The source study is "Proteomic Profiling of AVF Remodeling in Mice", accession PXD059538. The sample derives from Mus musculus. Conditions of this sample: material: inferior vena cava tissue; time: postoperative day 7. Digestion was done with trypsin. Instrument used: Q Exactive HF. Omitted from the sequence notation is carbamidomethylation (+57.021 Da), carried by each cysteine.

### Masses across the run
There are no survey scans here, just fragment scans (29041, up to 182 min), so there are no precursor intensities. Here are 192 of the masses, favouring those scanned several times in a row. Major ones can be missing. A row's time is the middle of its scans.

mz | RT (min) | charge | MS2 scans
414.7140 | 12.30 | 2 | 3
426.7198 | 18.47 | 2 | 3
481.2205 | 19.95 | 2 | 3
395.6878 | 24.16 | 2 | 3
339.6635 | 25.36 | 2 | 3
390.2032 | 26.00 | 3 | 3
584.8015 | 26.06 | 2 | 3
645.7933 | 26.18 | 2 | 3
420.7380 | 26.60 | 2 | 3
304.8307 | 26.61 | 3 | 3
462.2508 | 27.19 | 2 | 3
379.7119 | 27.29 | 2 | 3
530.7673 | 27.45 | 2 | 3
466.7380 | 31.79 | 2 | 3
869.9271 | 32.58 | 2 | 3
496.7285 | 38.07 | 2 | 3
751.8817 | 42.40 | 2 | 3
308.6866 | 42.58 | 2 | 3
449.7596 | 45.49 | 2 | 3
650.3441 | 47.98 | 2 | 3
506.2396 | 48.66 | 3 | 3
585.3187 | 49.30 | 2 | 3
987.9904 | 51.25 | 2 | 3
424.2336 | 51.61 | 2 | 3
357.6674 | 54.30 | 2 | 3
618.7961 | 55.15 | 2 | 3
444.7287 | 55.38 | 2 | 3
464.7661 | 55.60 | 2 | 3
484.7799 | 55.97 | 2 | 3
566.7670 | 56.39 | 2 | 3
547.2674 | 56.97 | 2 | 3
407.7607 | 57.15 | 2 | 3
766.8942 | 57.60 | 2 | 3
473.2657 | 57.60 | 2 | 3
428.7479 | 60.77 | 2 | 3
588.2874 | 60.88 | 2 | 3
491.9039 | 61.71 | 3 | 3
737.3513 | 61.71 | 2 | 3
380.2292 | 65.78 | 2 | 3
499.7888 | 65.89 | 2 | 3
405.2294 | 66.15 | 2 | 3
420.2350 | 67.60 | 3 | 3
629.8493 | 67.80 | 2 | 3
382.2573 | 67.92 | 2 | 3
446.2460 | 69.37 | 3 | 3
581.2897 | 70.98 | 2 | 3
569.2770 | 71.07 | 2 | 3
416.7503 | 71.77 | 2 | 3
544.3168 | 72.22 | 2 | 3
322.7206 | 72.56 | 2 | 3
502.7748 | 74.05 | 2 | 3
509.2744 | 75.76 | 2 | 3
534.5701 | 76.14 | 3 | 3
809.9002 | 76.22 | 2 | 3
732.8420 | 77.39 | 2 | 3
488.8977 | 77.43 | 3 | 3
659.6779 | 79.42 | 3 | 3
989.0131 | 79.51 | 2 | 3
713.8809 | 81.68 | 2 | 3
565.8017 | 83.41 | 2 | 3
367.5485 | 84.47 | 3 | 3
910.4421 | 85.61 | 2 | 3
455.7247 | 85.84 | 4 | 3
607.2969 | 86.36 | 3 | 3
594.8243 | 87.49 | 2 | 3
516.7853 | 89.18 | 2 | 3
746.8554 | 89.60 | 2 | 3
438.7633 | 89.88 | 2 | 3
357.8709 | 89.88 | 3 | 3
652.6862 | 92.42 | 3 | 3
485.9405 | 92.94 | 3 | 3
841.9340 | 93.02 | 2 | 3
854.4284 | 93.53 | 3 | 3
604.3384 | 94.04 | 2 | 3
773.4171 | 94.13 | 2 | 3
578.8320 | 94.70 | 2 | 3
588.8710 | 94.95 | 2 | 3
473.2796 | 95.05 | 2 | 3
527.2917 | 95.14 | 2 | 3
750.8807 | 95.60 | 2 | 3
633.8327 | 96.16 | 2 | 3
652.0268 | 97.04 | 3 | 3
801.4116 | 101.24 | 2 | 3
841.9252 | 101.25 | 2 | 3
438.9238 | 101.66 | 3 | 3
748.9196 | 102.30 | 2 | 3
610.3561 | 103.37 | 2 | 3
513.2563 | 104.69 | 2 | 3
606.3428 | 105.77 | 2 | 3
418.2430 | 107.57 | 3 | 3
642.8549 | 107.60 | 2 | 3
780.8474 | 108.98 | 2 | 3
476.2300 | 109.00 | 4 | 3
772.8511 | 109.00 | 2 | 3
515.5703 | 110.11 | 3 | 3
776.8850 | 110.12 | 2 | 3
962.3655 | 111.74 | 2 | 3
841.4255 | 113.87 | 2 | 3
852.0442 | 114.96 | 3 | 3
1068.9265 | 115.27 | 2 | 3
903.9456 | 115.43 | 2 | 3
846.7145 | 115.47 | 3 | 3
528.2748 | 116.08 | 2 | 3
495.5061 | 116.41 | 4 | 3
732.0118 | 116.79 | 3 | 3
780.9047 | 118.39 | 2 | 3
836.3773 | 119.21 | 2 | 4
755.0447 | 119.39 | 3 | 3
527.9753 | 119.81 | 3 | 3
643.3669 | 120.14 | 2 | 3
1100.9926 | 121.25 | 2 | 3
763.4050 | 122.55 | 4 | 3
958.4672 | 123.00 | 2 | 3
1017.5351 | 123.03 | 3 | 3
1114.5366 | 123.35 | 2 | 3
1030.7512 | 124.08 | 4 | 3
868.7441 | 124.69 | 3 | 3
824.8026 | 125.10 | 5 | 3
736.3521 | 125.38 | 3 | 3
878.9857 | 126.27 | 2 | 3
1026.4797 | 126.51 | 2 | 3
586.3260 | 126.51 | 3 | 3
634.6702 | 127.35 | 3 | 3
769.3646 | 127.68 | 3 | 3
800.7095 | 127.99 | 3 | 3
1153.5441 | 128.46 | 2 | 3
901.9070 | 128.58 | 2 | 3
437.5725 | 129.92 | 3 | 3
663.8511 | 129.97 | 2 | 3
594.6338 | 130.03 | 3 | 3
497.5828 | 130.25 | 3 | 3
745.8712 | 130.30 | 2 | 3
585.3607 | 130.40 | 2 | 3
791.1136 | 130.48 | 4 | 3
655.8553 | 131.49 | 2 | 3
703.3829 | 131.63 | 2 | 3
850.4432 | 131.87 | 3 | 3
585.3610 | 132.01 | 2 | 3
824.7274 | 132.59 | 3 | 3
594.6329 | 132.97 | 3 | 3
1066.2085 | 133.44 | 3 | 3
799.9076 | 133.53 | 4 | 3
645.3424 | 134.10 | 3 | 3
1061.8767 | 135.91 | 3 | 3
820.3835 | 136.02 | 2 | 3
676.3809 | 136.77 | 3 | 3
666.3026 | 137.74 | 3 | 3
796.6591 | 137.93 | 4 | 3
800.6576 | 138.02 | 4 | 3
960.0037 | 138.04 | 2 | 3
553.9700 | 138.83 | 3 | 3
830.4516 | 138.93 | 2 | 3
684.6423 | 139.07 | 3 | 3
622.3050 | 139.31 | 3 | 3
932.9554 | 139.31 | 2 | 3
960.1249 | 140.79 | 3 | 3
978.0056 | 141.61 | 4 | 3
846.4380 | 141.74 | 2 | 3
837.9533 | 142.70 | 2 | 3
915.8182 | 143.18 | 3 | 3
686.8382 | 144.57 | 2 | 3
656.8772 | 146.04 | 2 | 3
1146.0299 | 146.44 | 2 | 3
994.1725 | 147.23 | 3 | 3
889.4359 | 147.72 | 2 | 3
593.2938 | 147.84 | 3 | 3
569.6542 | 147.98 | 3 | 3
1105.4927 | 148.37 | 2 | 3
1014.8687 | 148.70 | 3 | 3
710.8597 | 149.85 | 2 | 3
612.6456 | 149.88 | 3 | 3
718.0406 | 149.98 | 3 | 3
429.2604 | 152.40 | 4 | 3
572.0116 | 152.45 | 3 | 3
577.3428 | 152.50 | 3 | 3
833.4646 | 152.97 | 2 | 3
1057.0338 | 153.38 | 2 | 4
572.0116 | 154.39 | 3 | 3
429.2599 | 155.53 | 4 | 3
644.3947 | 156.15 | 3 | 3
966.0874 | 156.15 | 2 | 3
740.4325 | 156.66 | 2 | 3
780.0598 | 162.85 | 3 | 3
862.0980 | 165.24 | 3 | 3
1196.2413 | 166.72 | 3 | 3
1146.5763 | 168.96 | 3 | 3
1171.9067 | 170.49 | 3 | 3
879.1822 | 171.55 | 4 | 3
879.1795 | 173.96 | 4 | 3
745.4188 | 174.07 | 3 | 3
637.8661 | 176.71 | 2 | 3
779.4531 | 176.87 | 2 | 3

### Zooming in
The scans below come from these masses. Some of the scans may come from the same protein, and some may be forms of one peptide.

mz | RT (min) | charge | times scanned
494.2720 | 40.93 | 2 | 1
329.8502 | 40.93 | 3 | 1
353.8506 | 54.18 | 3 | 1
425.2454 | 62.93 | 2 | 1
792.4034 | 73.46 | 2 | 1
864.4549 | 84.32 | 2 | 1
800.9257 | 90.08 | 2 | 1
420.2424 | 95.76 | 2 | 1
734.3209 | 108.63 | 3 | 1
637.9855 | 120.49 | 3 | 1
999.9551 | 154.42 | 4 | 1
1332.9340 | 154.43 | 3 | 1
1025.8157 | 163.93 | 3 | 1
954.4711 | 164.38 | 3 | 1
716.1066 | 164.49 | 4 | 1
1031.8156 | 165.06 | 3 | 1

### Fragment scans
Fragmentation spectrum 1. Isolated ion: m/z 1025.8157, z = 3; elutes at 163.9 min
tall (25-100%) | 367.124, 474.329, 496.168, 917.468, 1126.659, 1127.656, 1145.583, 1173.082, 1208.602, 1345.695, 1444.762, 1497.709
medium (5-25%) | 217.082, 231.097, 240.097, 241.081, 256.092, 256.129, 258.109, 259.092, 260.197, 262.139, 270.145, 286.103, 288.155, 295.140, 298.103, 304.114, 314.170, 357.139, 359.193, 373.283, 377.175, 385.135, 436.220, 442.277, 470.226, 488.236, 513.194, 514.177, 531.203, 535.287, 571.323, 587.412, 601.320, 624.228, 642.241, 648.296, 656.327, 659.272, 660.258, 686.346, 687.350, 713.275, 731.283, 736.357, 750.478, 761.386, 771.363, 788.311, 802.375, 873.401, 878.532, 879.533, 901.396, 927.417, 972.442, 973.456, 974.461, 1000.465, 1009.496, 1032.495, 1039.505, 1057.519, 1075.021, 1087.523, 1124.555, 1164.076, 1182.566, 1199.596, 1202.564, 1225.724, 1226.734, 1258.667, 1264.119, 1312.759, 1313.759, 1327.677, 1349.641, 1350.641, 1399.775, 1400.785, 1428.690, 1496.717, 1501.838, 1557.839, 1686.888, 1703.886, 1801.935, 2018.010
Peptide call: EEGSEQAPVMSEDELVSIIDGVLRDDDK, 99%
Protein: Multiple coagulation factor deficiency protein 2 homolog (Mcfd2, Q8K5B2)
Fragment matches: 217.082 (int. SE); 231.097 (a2); 240.097 (int. EQ-H2O); 241.081 (b2-H2O); 258.109 (int. EQ); 259.092 (b2); 262.139 (y2); 298.103 (b3-H2O); 385.135 (b4-H2O); 514.177 (b5-H2O); 642.241 (b6-H2O); 648.296 (y5); 659.272 (int. PVMSED); 713.275 (b7-H2O); 731.283 (b7); 761.386 (y6); 917.468 (y8); 927.417 (b9); 1009.496 (y18 2+); 1032.495 (y9); 1075.021 (y19 2+); 1124.555 (y20 2+); 1145.583 (y10); 1164.076 (y21-H2O 2+); 1173.082 (y21 2+); 1199.596 (y22-H2O 2+); 1208.602 (y22 2+); 1258.667 (y11); 1264.119 (y23-NH3 2+); 1327.677 (y12-H2O); 1345.695 (y12); 1444.762 (y13); 1557.839 (y14); 1686.888 (y15); 1801.935 (y16); 2018.010 (y18)
Looks chimeric with: SSIAELNNNIQSVSDTSSVTFQYLTLLK (3+), giving 260.197 (y2); 288.155 (b3); 359.193 (b4); 373.283 (y3); 474.329 (y4); 488.236 (b5); 587.412 (y5); 601.320 (b6); 750.478 (y6); 878.532 (y7); 1126.659 (y9); 1225.724 (y10); 1312.759 (y11)

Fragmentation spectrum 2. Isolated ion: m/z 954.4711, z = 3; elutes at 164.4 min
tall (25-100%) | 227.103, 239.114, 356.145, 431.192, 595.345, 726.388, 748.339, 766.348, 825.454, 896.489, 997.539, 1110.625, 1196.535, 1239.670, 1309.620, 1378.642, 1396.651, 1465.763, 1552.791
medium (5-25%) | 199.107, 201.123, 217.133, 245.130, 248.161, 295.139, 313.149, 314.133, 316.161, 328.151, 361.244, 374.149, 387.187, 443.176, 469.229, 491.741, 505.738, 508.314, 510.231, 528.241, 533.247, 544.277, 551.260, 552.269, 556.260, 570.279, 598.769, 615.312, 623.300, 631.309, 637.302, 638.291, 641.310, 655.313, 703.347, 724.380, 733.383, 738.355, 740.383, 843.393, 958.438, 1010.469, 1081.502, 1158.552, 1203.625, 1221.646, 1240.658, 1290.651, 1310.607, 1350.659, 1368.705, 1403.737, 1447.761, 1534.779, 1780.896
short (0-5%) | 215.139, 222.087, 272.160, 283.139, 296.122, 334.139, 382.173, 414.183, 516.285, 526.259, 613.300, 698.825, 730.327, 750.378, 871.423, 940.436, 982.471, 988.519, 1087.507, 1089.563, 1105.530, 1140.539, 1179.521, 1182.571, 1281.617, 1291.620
Peptide call: THPSQSQPFADLSPEELTAVMSFLTK, 99%
Protein: Amine oxidase [copper-containing] 3 (Aoc3, O70423)
Fragment matches: 199.107 (int. PE-CO); 201.123 (int. LS); 215.139 (int. LT); 217.133 (int. PF-CO); 227.103 (int. PE); 239.114 (b2); 245.130 (int. PF); 248.161 (y2); 272.160 (int. TAV); 295.139 (int. PSQ-H2O); 296.122 (int. SPE-H2O); 313.149 (int. PSQ); 314.133 (int. SPE); 334.139 (int. FAD); 356.145 (int. PEE); 361.244 (y3); 387.187 (int. ADLS); 431.192 (int. SQSQ); 443.176 (int. SPEE); 469.229 (int. PEEL); 505.738 (b9 2+); 508.314 (y4); 528.241 (int. PSQSQ); 533.247 (b5-H2O); 544.277 (int. PFADL); 551.260 (b5); 570.279 (int. PEELT); 595.345 (y5); 598.769 (b11 2+); 631.309 (int. PFADLS); 638.291 (b6); 641.310 (int. PEELTA); 655.313 (b12 2+); 698.825 (b13 2+); 724.380 (y13-H2O 2+); 726.388 (y6); 733.383 (y13 2+); 738.355 (b14-H2O 2+); 748.339 (b7-H2O); 766.348 (b7); 825.454 (y7); 896.489 (y8); 982.471 (a9); 997.539 (y9); 1010.469 (b9); 1081.502 (b10); 1110.625 (y10); 1196.535 (b11); 1221.646 (y11-H2O); 1239.670 (y11); 1281.617 (a12); 1291.620 (b12-H2O); 1309.620 (b12); 1368.705 (y12); 1378.642 (b13-H2O); 1396.651 (b13); 1447.761 (y13-H2O); 1465.763 (y13); 1534.779 (y14-H2O); 1552.791 (y14); 1780.896 (y16)

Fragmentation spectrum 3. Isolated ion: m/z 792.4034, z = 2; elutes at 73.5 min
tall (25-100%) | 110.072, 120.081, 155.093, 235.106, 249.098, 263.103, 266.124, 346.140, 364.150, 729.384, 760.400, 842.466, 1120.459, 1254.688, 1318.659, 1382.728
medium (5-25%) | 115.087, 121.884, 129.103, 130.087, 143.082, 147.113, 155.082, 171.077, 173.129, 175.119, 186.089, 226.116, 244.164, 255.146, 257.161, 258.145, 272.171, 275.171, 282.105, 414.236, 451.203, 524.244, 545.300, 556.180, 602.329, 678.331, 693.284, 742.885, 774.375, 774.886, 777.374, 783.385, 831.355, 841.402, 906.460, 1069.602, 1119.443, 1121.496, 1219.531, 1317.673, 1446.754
Peptide call: HQGQNLLTM[Oxidation]TTAPR, 99%
Protein: Amine oxidase [copper-containing] 3 (Aoc3, O70423)
Fragment matches: 110.072 (H immonium); 175.119 (y1); 249.098 (b2-NH3); 255.146 (y2-NH3); 266.124 (b2); 272.171 (y2); 451.203 (b4); 545.300 (y5); 678.331 (b6); 729.384 (y7-CH4SO); 760.400 (precursor-CH4SO 2+); 774.375 (b7-NH3); 783.385 (precursor-H2O 2+); 842.466 (y8-CH4SO); 906.460 (y8); 1069.602 (y10-CH4SO); 1318.659 (y12); 1382.728 (y13-CH4SO); 1446.754 (y13)

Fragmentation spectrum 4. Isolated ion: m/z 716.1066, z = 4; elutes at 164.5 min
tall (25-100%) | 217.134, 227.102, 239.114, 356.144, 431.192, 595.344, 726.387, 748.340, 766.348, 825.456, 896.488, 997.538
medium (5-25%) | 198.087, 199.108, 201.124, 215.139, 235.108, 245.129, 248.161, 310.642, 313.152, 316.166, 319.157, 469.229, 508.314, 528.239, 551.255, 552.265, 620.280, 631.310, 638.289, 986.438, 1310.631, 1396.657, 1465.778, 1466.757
The same neutral mass as scan 2, at another charge and at about the same time. The peaks in common include scan 2's y2, y4, y5, y6, y7, y8, y9 and y13.
Peptide call: THPSQSQPFADLSPEELTAVMSFLTK, 90%
Protein: Amine oxidase [copper-containing] 3 (Aoc3, O70423)
Fragment matches: 199.108 (int. PE-CO); 201.124 (int. LS); 215.139 (int. LT); 217.134 (int. PF-CO); 227.102 (int. PE); 235.108 (int. SF); 239.114 (b2); 245.129 (int. PF); 248.161 (y2); 310.642 (b6-H2O 2+); 313.152 (int. PSQ); 316.166 (int. PFA); 356.144 (int. PEE); 431.192 (int. SQSQ); 469.229 (int. PEEL); 508.314 (y4); 528.239 (int. PSQSQ); 551.255 (b5); 595.344 (y5); 620.280 (b6-H2O); 631.310 (int. PFADLS); 638.289 (b6); 726.387 (y6); 748.340 (b7-H2O); 766.348 (b7); 825.456 (y7); 896.488 (y8); 997.538 (y9); 1396.657 (b13); 1465.778 (y13)

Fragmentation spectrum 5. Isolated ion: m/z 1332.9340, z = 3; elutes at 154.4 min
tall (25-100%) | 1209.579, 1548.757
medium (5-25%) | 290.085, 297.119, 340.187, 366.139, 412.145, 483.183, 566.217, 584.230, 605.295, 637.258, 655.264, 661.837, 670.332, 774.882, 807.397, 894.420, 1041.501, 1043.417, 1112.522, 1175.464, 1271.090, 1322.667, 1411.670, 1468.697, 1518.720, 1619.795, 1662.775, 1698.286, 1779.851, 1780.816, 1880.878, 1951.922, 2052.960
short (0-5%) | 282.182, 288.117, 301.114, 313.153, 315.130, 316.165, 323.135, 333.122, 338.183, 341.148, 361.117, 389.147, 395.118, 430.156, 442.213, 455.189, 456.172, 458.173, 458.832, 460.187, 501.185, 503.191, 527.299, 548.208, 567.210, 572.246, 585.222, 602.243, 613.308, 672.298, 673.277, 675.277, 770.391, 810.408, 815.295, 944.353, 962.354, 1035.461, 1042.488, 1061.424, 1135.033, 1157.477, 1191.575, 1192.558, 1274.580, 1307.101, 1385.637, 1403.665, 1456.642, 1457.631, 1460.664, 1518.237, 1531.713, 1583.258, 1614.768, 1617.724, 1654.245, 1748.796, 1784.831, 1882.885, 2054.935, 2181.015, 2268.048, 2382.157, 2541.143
Peptide call: EGQDATACEVNPLACLSQTATCAPEIPAFSHGGFAYR, 99%
Protein: Amine oxidase [copper-containing] 3 (Aoc3, O70423)
Fragment matches: 282.182 (int. PLA); 288.117 (int. DAT); 297.119 (b3-H2O); 301.114 (int. GQD); 315.130 (b3); 316.165 (int. PAF); 333.122 (int. TAC); 338.183 (y2); 340.187 (int. PEI); 361.117 (int. ACE); 389.147 (int. CEV); 412.145 (b4-H2O); 430.156 (b4); 442.213 (int. PLAC); 458.173 (int. CAPE); 460.187 (int. ACEV); 483.183 (b5-H2O); 503.191 (int. CEVN); 584.230 (b6-H2O); 585.222 (b6-NH3); 602.243 (b6); 605.295 (y11 2+); 613.308 (y5); 655.264 (b7-H2O); 661.837 (y12 2+); 670.332 (y6); 673.277 (b7); 774.882 (y14 2+); 807.397 (y7); 810.408 (y15 2+); 815.295 (b8-H2O); 894.420 (y8); 944.353 (b9-H2O); 962.354 (b9); 1041.501 (y9); 1043.417 (b10-H2O); 1061.424 (b10); 1112.522 (y10); 1175.464 (b11); 1191.575 (y11-H2O); 1192.558 (y11-NH3); 1209.579 (y11); 1271.090 (y23 2+); 1322.667 (y12); 1411.670 (y26 2+); 1456.642 (b14); 1468.697 (y27 2+); 1518.237 (y28 2+); 1531.713 (y14-NH3); 1548.757 (y14); 1619.795 (y15); 1654.245 (y30-NH3 2+); 1662.775 (y30 2+); 1698.286 (y31 2+); 1748.796 (y32 2+); 1779.851 (y16); 1880.878 (y17); 1951.922 (y18); 2052.960 (y19); 2181.015 (y20); 2268.048 (y21); 2541.143 (y23)

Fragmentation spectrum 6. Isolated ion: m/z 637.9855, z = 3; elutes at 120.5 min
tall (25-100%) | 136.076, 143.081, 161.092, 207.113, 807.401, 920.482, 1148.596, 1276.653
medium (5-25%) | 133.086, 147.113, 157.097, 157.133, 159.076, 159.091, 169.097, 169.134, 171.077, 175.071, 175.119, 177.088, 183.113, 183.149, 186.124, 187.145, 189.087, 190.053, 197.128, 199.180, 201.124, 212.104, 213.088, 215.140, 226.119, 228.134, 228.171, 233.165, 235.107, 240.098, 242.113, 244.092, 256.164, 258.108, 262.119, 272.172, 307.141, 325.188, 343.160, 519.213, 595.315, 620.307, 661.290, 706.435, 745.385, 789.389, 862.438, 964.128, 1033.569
Peptide call: STSFNVQDLLPDREYK, 99%
Protein: Myosin light chain kinase, smooth muscle (Mylk, Q6PDN3)
Fragment matches: 136.076 (Y immonium); 147.113 (y1); 161.092 (a2); 171.077 (b2-H2O); 189.087 (b2); 207.113 (int. SF-CO); 213.088 (int. PD); 228.134 (int. VQ); 235.107 (int. SF); 244.092 (int. QD); 258.108 (b3-H2O); 262.119 (int. FN); 343.160 (int. VQD); 595.315 (y4); 661.290 (int. PDREY); 745.385 (y12 2+); 789.389 (y6-H2O); 807.401 (y6); 862.438 (y14 2+); 920.482 (y7); 1033.569 (y8); 1148.596 (y9); 1276.653 (y10)

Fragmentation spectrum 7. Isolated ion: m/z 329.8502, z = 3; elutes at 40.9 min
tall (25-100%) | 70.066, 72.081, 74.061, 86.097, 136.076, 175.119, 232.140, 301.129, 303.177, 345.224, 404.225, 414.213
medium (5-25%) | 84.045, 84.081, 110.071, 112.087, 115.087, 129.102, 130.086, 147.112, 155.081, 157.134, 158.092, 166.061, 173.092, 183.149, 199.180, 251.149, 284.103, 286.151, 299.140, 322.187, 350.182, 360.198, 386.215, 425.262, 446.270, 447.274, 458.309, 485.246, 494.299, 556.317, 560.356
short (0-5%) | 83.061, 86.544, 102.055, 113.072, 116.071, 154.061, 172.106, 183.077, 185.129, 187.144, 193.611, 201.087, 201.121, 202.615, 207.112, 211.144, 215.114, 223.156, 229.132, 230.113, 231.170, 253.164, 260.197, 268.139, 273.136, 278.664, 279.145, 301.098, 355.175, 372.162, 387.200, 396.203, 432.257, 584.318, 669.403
Peptide call: YHLAVTQR, 99%
Protein: Amine oxidase [copper-containing] 3 (Aoc3, O70423)
Fragment matches: 72.081 (V immonium); 74.061 (T immonium); 84.045 (Q-NH3 immonium); 86.097 (L/I immonium); 110.071 (H immonium); 112.087 (R-NH3 immonium); 136.076 (Y immonium); 157.134 (int. LA-CO); 158.092 (y1-NH3); 175.119 (y1); 185.129 (int. LA); 193.611 (y3-H2O 2+); 201.121 (int. VT); 202.615 (y3 2+); 223.156 (int. HL-CO); 230.113 (int. TQ); 251.149 (int. HL); 273.136 (a2); 278.664 (y5-H2O 2+); 286.151 (y2-NH3); 301.129 (b2); 303.177 (y2); 322.187 (int. HLA); 386.215 (a3); 387.200 (y3-NH3); 396.203 (b3-H2O); 404.225 (y3); 414.213 (b3); 485.246 (b4); 556.317 (y5-H2O); 584.318 (b5); 669.403 (y6-H2O)

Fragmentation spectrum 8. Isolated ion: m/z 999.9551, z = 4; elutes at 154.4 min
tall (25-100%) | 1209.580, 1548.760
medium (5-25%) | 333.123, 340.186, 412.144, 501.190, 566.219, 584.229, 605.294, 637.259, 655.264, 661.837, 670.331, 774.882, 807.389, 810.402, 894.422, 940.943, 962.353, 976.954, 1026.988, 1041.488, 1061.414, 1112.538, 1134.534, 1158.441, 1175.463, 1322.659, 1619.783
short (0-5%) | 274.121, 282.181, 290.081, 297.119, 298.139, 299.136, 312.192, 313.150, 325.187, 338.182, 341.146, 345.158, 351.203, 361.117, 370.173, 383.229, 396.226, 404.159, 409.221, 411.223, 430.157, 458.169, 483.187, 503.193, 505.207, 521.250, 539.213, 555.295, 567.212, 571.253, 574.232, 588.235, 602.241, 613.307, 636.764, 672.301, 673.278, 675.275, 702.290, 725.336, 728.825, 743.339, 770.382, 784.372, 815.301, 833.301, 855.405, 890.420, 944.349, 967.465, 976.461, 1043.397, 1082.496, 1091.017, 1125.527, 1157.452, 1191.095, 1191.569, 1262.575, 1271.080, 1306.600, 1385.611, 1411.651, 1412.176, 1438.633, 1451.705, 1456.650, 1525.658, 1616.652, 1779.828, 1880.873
Same neutral mass as scan 5, in a different charge state and at about the same time. Recurring here: scan 5's y12 2+, y14, y14 2+, y15, y15 2+, y16, y17 and y23 2+.
Peptide call: EGQDATACEVNPLACLSQTATCAPEIPAFSHGGFAYR, 99%
Protein: Amine oxidase [copper-containing] 3 (Aoc3, O70423)
Fragment matches: 274.121 (int. CL); 282.181 (int. PLA); 290.081 (int. CE); 297.119 (b3-H2O); 298.139 (int. APE); 325.187 (int. NPL); 333.123 (int. TAC); 338.182 (y2); 340.186 (int. PEI); 345.158 (int. LAC); 361.117 (int. ACE); 396.226 (int. NPLA); 404.159 (int. ATAC); 409.221 (y3); 411.223 (int. APEI); 412.144 (b4-H2O); 430.157 (b4); 458.169 (int. CAPE); 483.187 (b5-H2O); 501.190 (b5); 503.193 (int. CEVN); 521.250 (y9 2+); 555.295 (int. PLACL); 584.229 (b6-H2O); 602.241 (b6); 605.294 (y11 2+); 613.307 (y5); 655.264 (b7-H2O); 661.837 (y12 2+); 670.331 (y6); 673.278 (b7); 774.882 (y14 2+); 807.389 (y7); 810.402 (y15 2+); 815.301 (b8-H2O); 833.301 (b8); 890.420 (y16 2+); 894.422 (y8); 940.943 (y17 2+); 944.349 (b9-H2O); 962.353 (b9); 967.465 (y18-H2O 2+); 976.461 (y18 2+); 1026.988 (y19 2+); 1041.488 (y9); 1043.397 (b10-H2O); 1061.414 (b10); 1082.496 (y20-NH3 2+); 1091.017 (y20 2+); 1112.538 (y10); 1125.527 (y21-H2O 2+); 1134.534 (y21 2+); 1157.452 (b11-H2O); 1158.441 (b11-NH3); 1175.463 (b11); 1191.569 (y11-H2O); 1209.580 (y11); 1262.575 (y23-NH3 2+); 1271.080 (y23 2+); 1306.600 (y24 2+); 1322.659 (y12); 1385.611 (b13); 1438.633 (b14-H2O); 1451.705 (y13); 1456.650 (b14); 1548.760 (y14); 1616.652 (b15); 1619.783 (y15); 1779.828 (y16); 1880.873 (y17)

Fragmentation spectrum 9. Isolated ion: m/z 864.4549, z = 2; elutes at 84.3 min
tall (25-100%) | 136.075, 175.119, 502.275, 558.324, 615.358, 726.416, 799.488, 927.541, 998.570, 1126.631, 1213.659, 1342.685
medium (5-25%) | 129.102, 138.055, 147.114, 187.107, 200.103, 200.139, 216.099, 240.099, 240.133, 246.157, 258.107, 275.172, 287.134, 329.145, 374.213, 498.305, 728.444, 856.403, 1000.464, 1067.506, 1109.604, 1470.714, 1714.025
Peptide call: no peptide assigned

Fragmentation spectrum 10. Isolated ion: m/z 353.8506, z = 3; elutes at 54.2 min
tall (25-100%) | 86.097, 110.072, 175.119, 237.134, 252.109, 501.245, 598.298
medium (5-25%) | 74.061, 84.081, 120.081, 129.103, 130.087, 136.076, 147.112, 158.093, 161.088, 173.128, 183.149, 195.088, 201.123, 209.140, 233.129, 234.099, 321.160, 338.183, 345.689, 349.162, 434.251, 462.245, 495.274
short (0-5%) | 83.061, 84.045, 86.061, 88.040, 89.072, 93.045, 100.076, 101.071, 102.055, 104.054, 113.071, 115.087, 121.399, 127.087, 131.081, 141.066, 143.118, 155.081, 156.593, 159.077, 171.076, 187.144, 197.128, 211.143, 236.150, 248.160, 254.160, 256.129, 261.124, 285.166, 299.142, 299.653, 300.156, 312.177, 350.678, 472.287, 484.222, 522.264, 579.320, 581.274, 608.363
Peptide call: HGGPLPYYR, 99%
Protein: Amine oxidase [copper-containing] 3 (Aoc3, O70423) (or a close relative)
Fragment matches: 86.097 (L/I immonium); 110.072 (H immonium); 127.087 (int. GP-CO); 136.076 (Y immonium); 155.081 (int. GP); 158.093 (y1-NH3); 175.119 (y1); 183.149 (int. PL-CO); 195.088 (b2); 211.143 (int. PL); 233.129 (int. PY-CO); 234.099 (b3-H2O); 252.109 (b3); 261.124 (int. PY); 299.653 (y4 2+); 338.183 (y2); 349.162 (b4); 434.251 (a5); 462.245 (b5); 484.222 (y3-NH3); 501.245 (y3); 581.274 (y4-NH3); 598.298 (y4)

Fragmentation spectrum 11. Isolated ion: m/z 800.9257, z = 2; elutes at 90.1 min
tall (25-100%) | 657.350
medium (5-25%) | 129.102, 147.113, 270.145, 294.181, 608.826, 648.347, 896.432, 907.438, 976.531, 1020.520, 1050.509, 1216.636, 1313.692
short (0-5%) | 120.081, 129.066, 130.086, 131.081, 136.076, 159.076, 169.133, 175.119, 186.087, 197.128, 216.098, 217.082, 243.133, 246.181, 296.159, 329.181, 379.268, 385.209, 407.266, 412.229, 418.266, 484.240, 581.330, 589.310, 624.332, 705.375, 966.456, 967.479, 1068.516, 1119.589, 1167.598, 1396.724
Peptide call: SSLPPVLGTESDATVK, 99%
Protein: Myosin light chain kinase, smooth muscle (Mylk, Q6PDN3)
Fragment matches: 129.102 (y1-H2O); 130.086 (y1-NH3); 131.081 (int. GT-CO); 147.113 (y1); 159.076 (int. GT); 169.133 (int. PV-CO); 197.128 (int. PV); 217.082 (int. ES); 246.181 (y2); 270.145 (b3-H2O); 294.181 (int. PPV); 385.209 (b4); 407.266 (int. LPPV); 418.266 (y4); 581.330 (b6); 608.826 (y12 2+); 648.347 (y13-H2O 2+); 657.350 (y13 2+); 705.375 (y14-NH3 2+); 907.438 (y9); 1020.520 (y10); 1119.589 (y11); 1216.636 (y12); 1313.692 (y13)

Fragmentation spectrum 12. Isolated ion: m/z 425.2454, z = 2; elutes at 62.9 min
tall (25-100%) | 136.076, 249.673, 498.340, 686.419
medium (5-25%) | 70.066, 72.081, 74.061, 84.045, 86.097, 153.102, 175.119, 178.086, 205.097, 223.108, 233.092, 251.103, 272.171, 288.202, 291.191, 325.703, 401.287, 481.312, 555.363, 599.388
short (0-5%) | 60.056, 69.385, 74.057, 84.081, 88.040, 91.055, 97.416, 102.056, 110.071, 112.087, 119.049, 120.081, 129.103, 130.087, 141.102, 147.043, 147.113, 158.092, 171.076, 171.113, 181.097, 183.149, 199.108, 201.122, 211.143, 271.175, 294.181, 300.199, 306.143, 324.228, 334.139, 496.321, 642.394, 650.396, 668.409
Peptide call: YSTPLIR, 99%
Protein: Amine oxidase [copper-containing] 3 (Aoc3, O70423)
Fragment matches: 70.066 (P immonium); 74.061 (T immonium); 86.097 (L/I immonium); 112.087 (R-NH3 immonium); 136.076 (Y immonium); 158.092 (y1-NH3); 171.113 (int. TP-CO); 175.119 (y1); 181.097 (int. TP-H2O); 183.149 (int. PL-CO); 199.108 (int. TP); 211.143 (int. PL); 223.108 (a2); 233.092 (b2-H2O); 249.673 (y4 2+); 251.103 (b2); 271.175 (y2-NH3); 288.202 (y2); 291.191 (y5-H2O 2+); 300.199 (y5 2+); 324.228 (int. PLI); 334.139 (b3-H2O); 401.287 (y3); 481.312 (y4-NH3); 498.340 (y4); 599.388 (y5); 668.409 (y6-H2O); 686.419 (y6)

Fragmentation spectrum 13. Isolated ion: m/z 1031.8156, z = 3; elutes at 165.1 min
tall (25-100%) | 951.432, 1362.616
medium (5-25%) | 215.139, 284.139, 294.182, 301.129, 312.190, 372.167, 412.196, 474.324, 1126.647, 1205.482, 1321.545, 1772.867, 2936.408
Peptide call: NWAWAEDMAFVPTIVPWQPEYQMQR, 60%
Protein: Amine oxidase [copper-containing] 3 (Aoc3, O70423), if the peptide is right
Fragment matches: 215.139 (int. TI); 284.139 (int. PW); 294.182 (int. PTI-H2O); 301.129 (b2); 312.190 (int. PTI); 372.167 (b3); 412.196 (int. PWQ); 951.432 (y7); 1205.482 (b10-NH3); 1321.545 (b11); 1362.616 (y10); 1772.867 (y14)

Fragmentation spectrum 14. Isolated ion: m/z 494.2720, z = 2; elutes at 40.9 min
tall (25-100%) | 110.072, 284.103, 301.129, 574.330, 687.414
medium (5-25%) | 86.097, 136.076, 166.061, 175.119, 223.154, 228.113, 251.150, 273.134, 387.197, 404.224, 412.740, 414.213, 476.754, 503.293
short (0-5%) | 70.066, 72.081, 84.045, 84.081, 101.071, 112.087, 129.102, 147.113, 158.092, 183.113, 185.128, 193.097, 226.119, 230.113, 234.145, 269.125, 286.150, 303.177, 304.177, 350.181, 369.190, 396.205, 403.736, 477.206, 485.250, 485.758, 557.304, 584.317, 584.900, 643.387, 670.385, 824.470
Same neutral mass as scan 7, at another charge and at about the same time. The peaks in common include scan 7's b2, b3, b4, b5, y1, y2 and y3.
Peptide call: YHLAVTQR, 99%
Protein: Amine oxidase [copper-containing] 3 (Aoc3, O70423)
Fragment matches: 72.081 (V immonium); 84.045 (Q-NH3 immonium); 86.097 (L/I immonium); 101.071 (Q immonium); 110.072 (H immonium); 112.087 (R-NH3 immonium); 136.076 (Y immonium); 158.092 (y1-NH3); 175.119 (y1); 185.128 (int. LA); 223.154 (int. HL-CO); 230.113 (int. TQ); 251.150 (int. HL); 273.134 (a2); 286.150 (y2-NH3); 301.129 (b2); 303.177 (y2); 387.197 (y3-NH3); 396.205 (b3-H2O); 403.736 (y7-H2O 2+); 404.224 (y3); 412.740 (y7 2+); 414.213 (b3); 485.250 (b4); 485.758 (precursor-NH3 2+); 503.293 (y4); 557.304 (y5-NH3); 574.330 (y5); 584.317 (b5); 670.385 (y6-NH3); 687.414 (y6); 824.470 (y7)

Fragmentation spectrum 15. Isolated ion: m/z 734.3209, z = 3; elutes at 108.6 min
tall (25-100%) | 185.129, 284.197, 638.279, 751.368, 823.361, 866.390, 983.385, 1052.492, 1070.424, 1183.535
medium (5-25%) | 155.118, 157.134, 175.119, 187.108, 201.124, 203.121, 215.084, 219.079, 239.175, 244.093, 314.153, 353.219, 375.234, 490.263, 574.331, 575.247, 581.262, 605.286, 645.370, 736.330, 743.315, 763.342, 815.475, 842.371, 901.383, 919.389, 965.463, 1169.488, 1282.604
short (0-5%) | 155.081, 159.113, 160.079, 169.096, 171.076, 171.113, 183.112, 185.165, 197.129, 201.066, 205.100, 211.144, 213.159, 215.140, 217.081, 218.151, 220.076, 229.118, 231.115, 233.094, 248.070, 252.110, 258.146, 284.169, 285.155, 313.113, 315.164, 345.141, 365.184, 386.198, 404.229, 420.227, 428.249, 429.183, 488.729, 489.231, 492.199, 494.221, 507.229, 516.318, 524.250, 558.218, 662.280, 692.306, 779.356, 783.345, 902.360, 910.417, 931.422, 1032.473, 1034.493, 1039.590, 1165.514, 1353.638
Peptide call: MTVNESEQLVSCSMDDTVR, 99%
Protein: WD repeat-containing protein 1 (Wdr1, O88342)
Fragment matches: 175.119 (y1); 205.100 (a2); 215.084 (b2-H2O); 233.094 (b2); 314.153 (b3-H2O); 315.164 (int. TVN); 345.141 (int. SEQ); 375.234 (y3); 428.249 (int. QLVS); 429.183 (b4-NH3); 490.263 (y4); 492.199 (y8 2+); 558.218 (b5-NH3); 575.247 (b5); 605.286 (y5); 662.280 (b6); 736.330 (y6); 823.361 (y7); 901.383 (b8-H2O); 902.360 (b8-NH3); 919.389 (b8); 983.385 (y8); 1032.473 (b9); 1070.424 (y9); 1169.488 (y10)

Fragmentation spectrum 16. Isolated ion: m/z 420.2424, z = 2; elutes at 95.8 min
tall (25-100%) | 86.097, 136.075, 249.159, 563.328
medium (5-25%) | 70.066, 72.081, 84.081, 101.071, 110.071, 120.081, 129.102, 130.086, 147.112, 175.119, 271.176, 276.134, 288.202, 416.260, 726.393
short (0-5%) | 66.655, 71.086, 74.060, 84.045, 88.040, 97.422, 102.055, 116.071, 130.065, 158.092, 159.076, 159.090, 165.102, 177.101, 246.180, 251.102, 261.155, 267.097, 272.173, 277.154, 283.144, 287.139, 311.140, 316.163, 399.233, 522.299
Peptide call: LFYAGLR, 90%
Protein: Glycerophosphodiester phosphodiesterase domain-containing protein 4 (Gdpd4, Q3TT99)
Fragment matches: 86.097 (L/I immonium); 120.081 (F immonium); 136.075 (Y immonium); 158.092 (y1-NH3); 175.119 (y1); 261.155 (b2); 271.176 (y2-NH3); 283.144 (int. FY-CO); 288.202 (y2); 311.140 (int. FY); 399.233 (y4-NH3); 416.260 (y4); 726.393 (y6)

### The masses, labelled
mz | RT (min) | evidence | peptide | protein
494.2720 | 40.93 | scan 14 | YHLAVTQR | Aoc3
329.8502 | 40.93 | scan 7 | YHLAVTQR | Aoc3
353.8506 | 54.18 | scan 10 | HGGPLPYYR | Aoc3 (or a close relative)
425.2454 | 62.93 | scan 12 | YSTPLIR | Aoc3
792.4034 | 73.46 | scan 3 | HQGQNLLTM[Oxidation]TTAPR | Aoc3
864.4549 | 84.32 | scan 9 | unknown | -
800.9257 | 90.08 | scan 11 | SSLPPVLGTESDATVK | Mylk
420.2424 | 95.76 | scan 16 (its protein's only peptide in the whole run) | LFYAGLR | Gdpd4 (rests on one peptide)
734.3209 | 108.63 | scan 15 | MTVNESEQLVSCSMDDTVR | Wdr1
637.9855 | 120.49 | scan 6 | STSFNVQDLLPDREYK | Mylk
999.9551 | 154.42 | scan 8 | EGQDATACEVNPLACLSQTATCAPEIPAFSHGGFAYR | Aoc3
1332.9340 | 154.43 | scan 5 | EGQDATACEVNPLACLSQTATCAPEIPAFSHGGFAYR | Aoc3
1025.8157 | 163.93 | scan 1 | EEGSEQAPVMSEDELVSIIDGVLRDDDK | Mcfd2
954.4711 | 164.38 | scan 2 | THPSQSQPFADLSPEELTAVMSFLTK | Aoc3
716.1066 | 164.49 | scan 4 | THPSQSQPFADLSPEELTAVMSFLTK | Aoc3
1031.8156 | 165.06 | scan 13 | NWAWAEDMAFVPTIVPWQPEYQMQR (uncertain) | Aoc3, if the peptide is right

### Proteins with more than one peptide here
- Scans 2, 3, 4, 5, 7, 8, 10, 12 and 14: 6 peptides of Amine oxidase [copper-containing] 3 (Aoc3, O70423). These scans cover residues 52-77, 160-168, 203-216, 394-400, 630-637 and 727-763 of its 765 residues. 1 of the peptides could also come from a close relative. Scan 13 may belong here too.
- Scans 6 and 11: 2 peptides of Myosin light chain kinase, smooth muscle (Mylk, Q6PDN3). These scans cover residues 1230-1245 and 1408-1423 of its 1941 residues.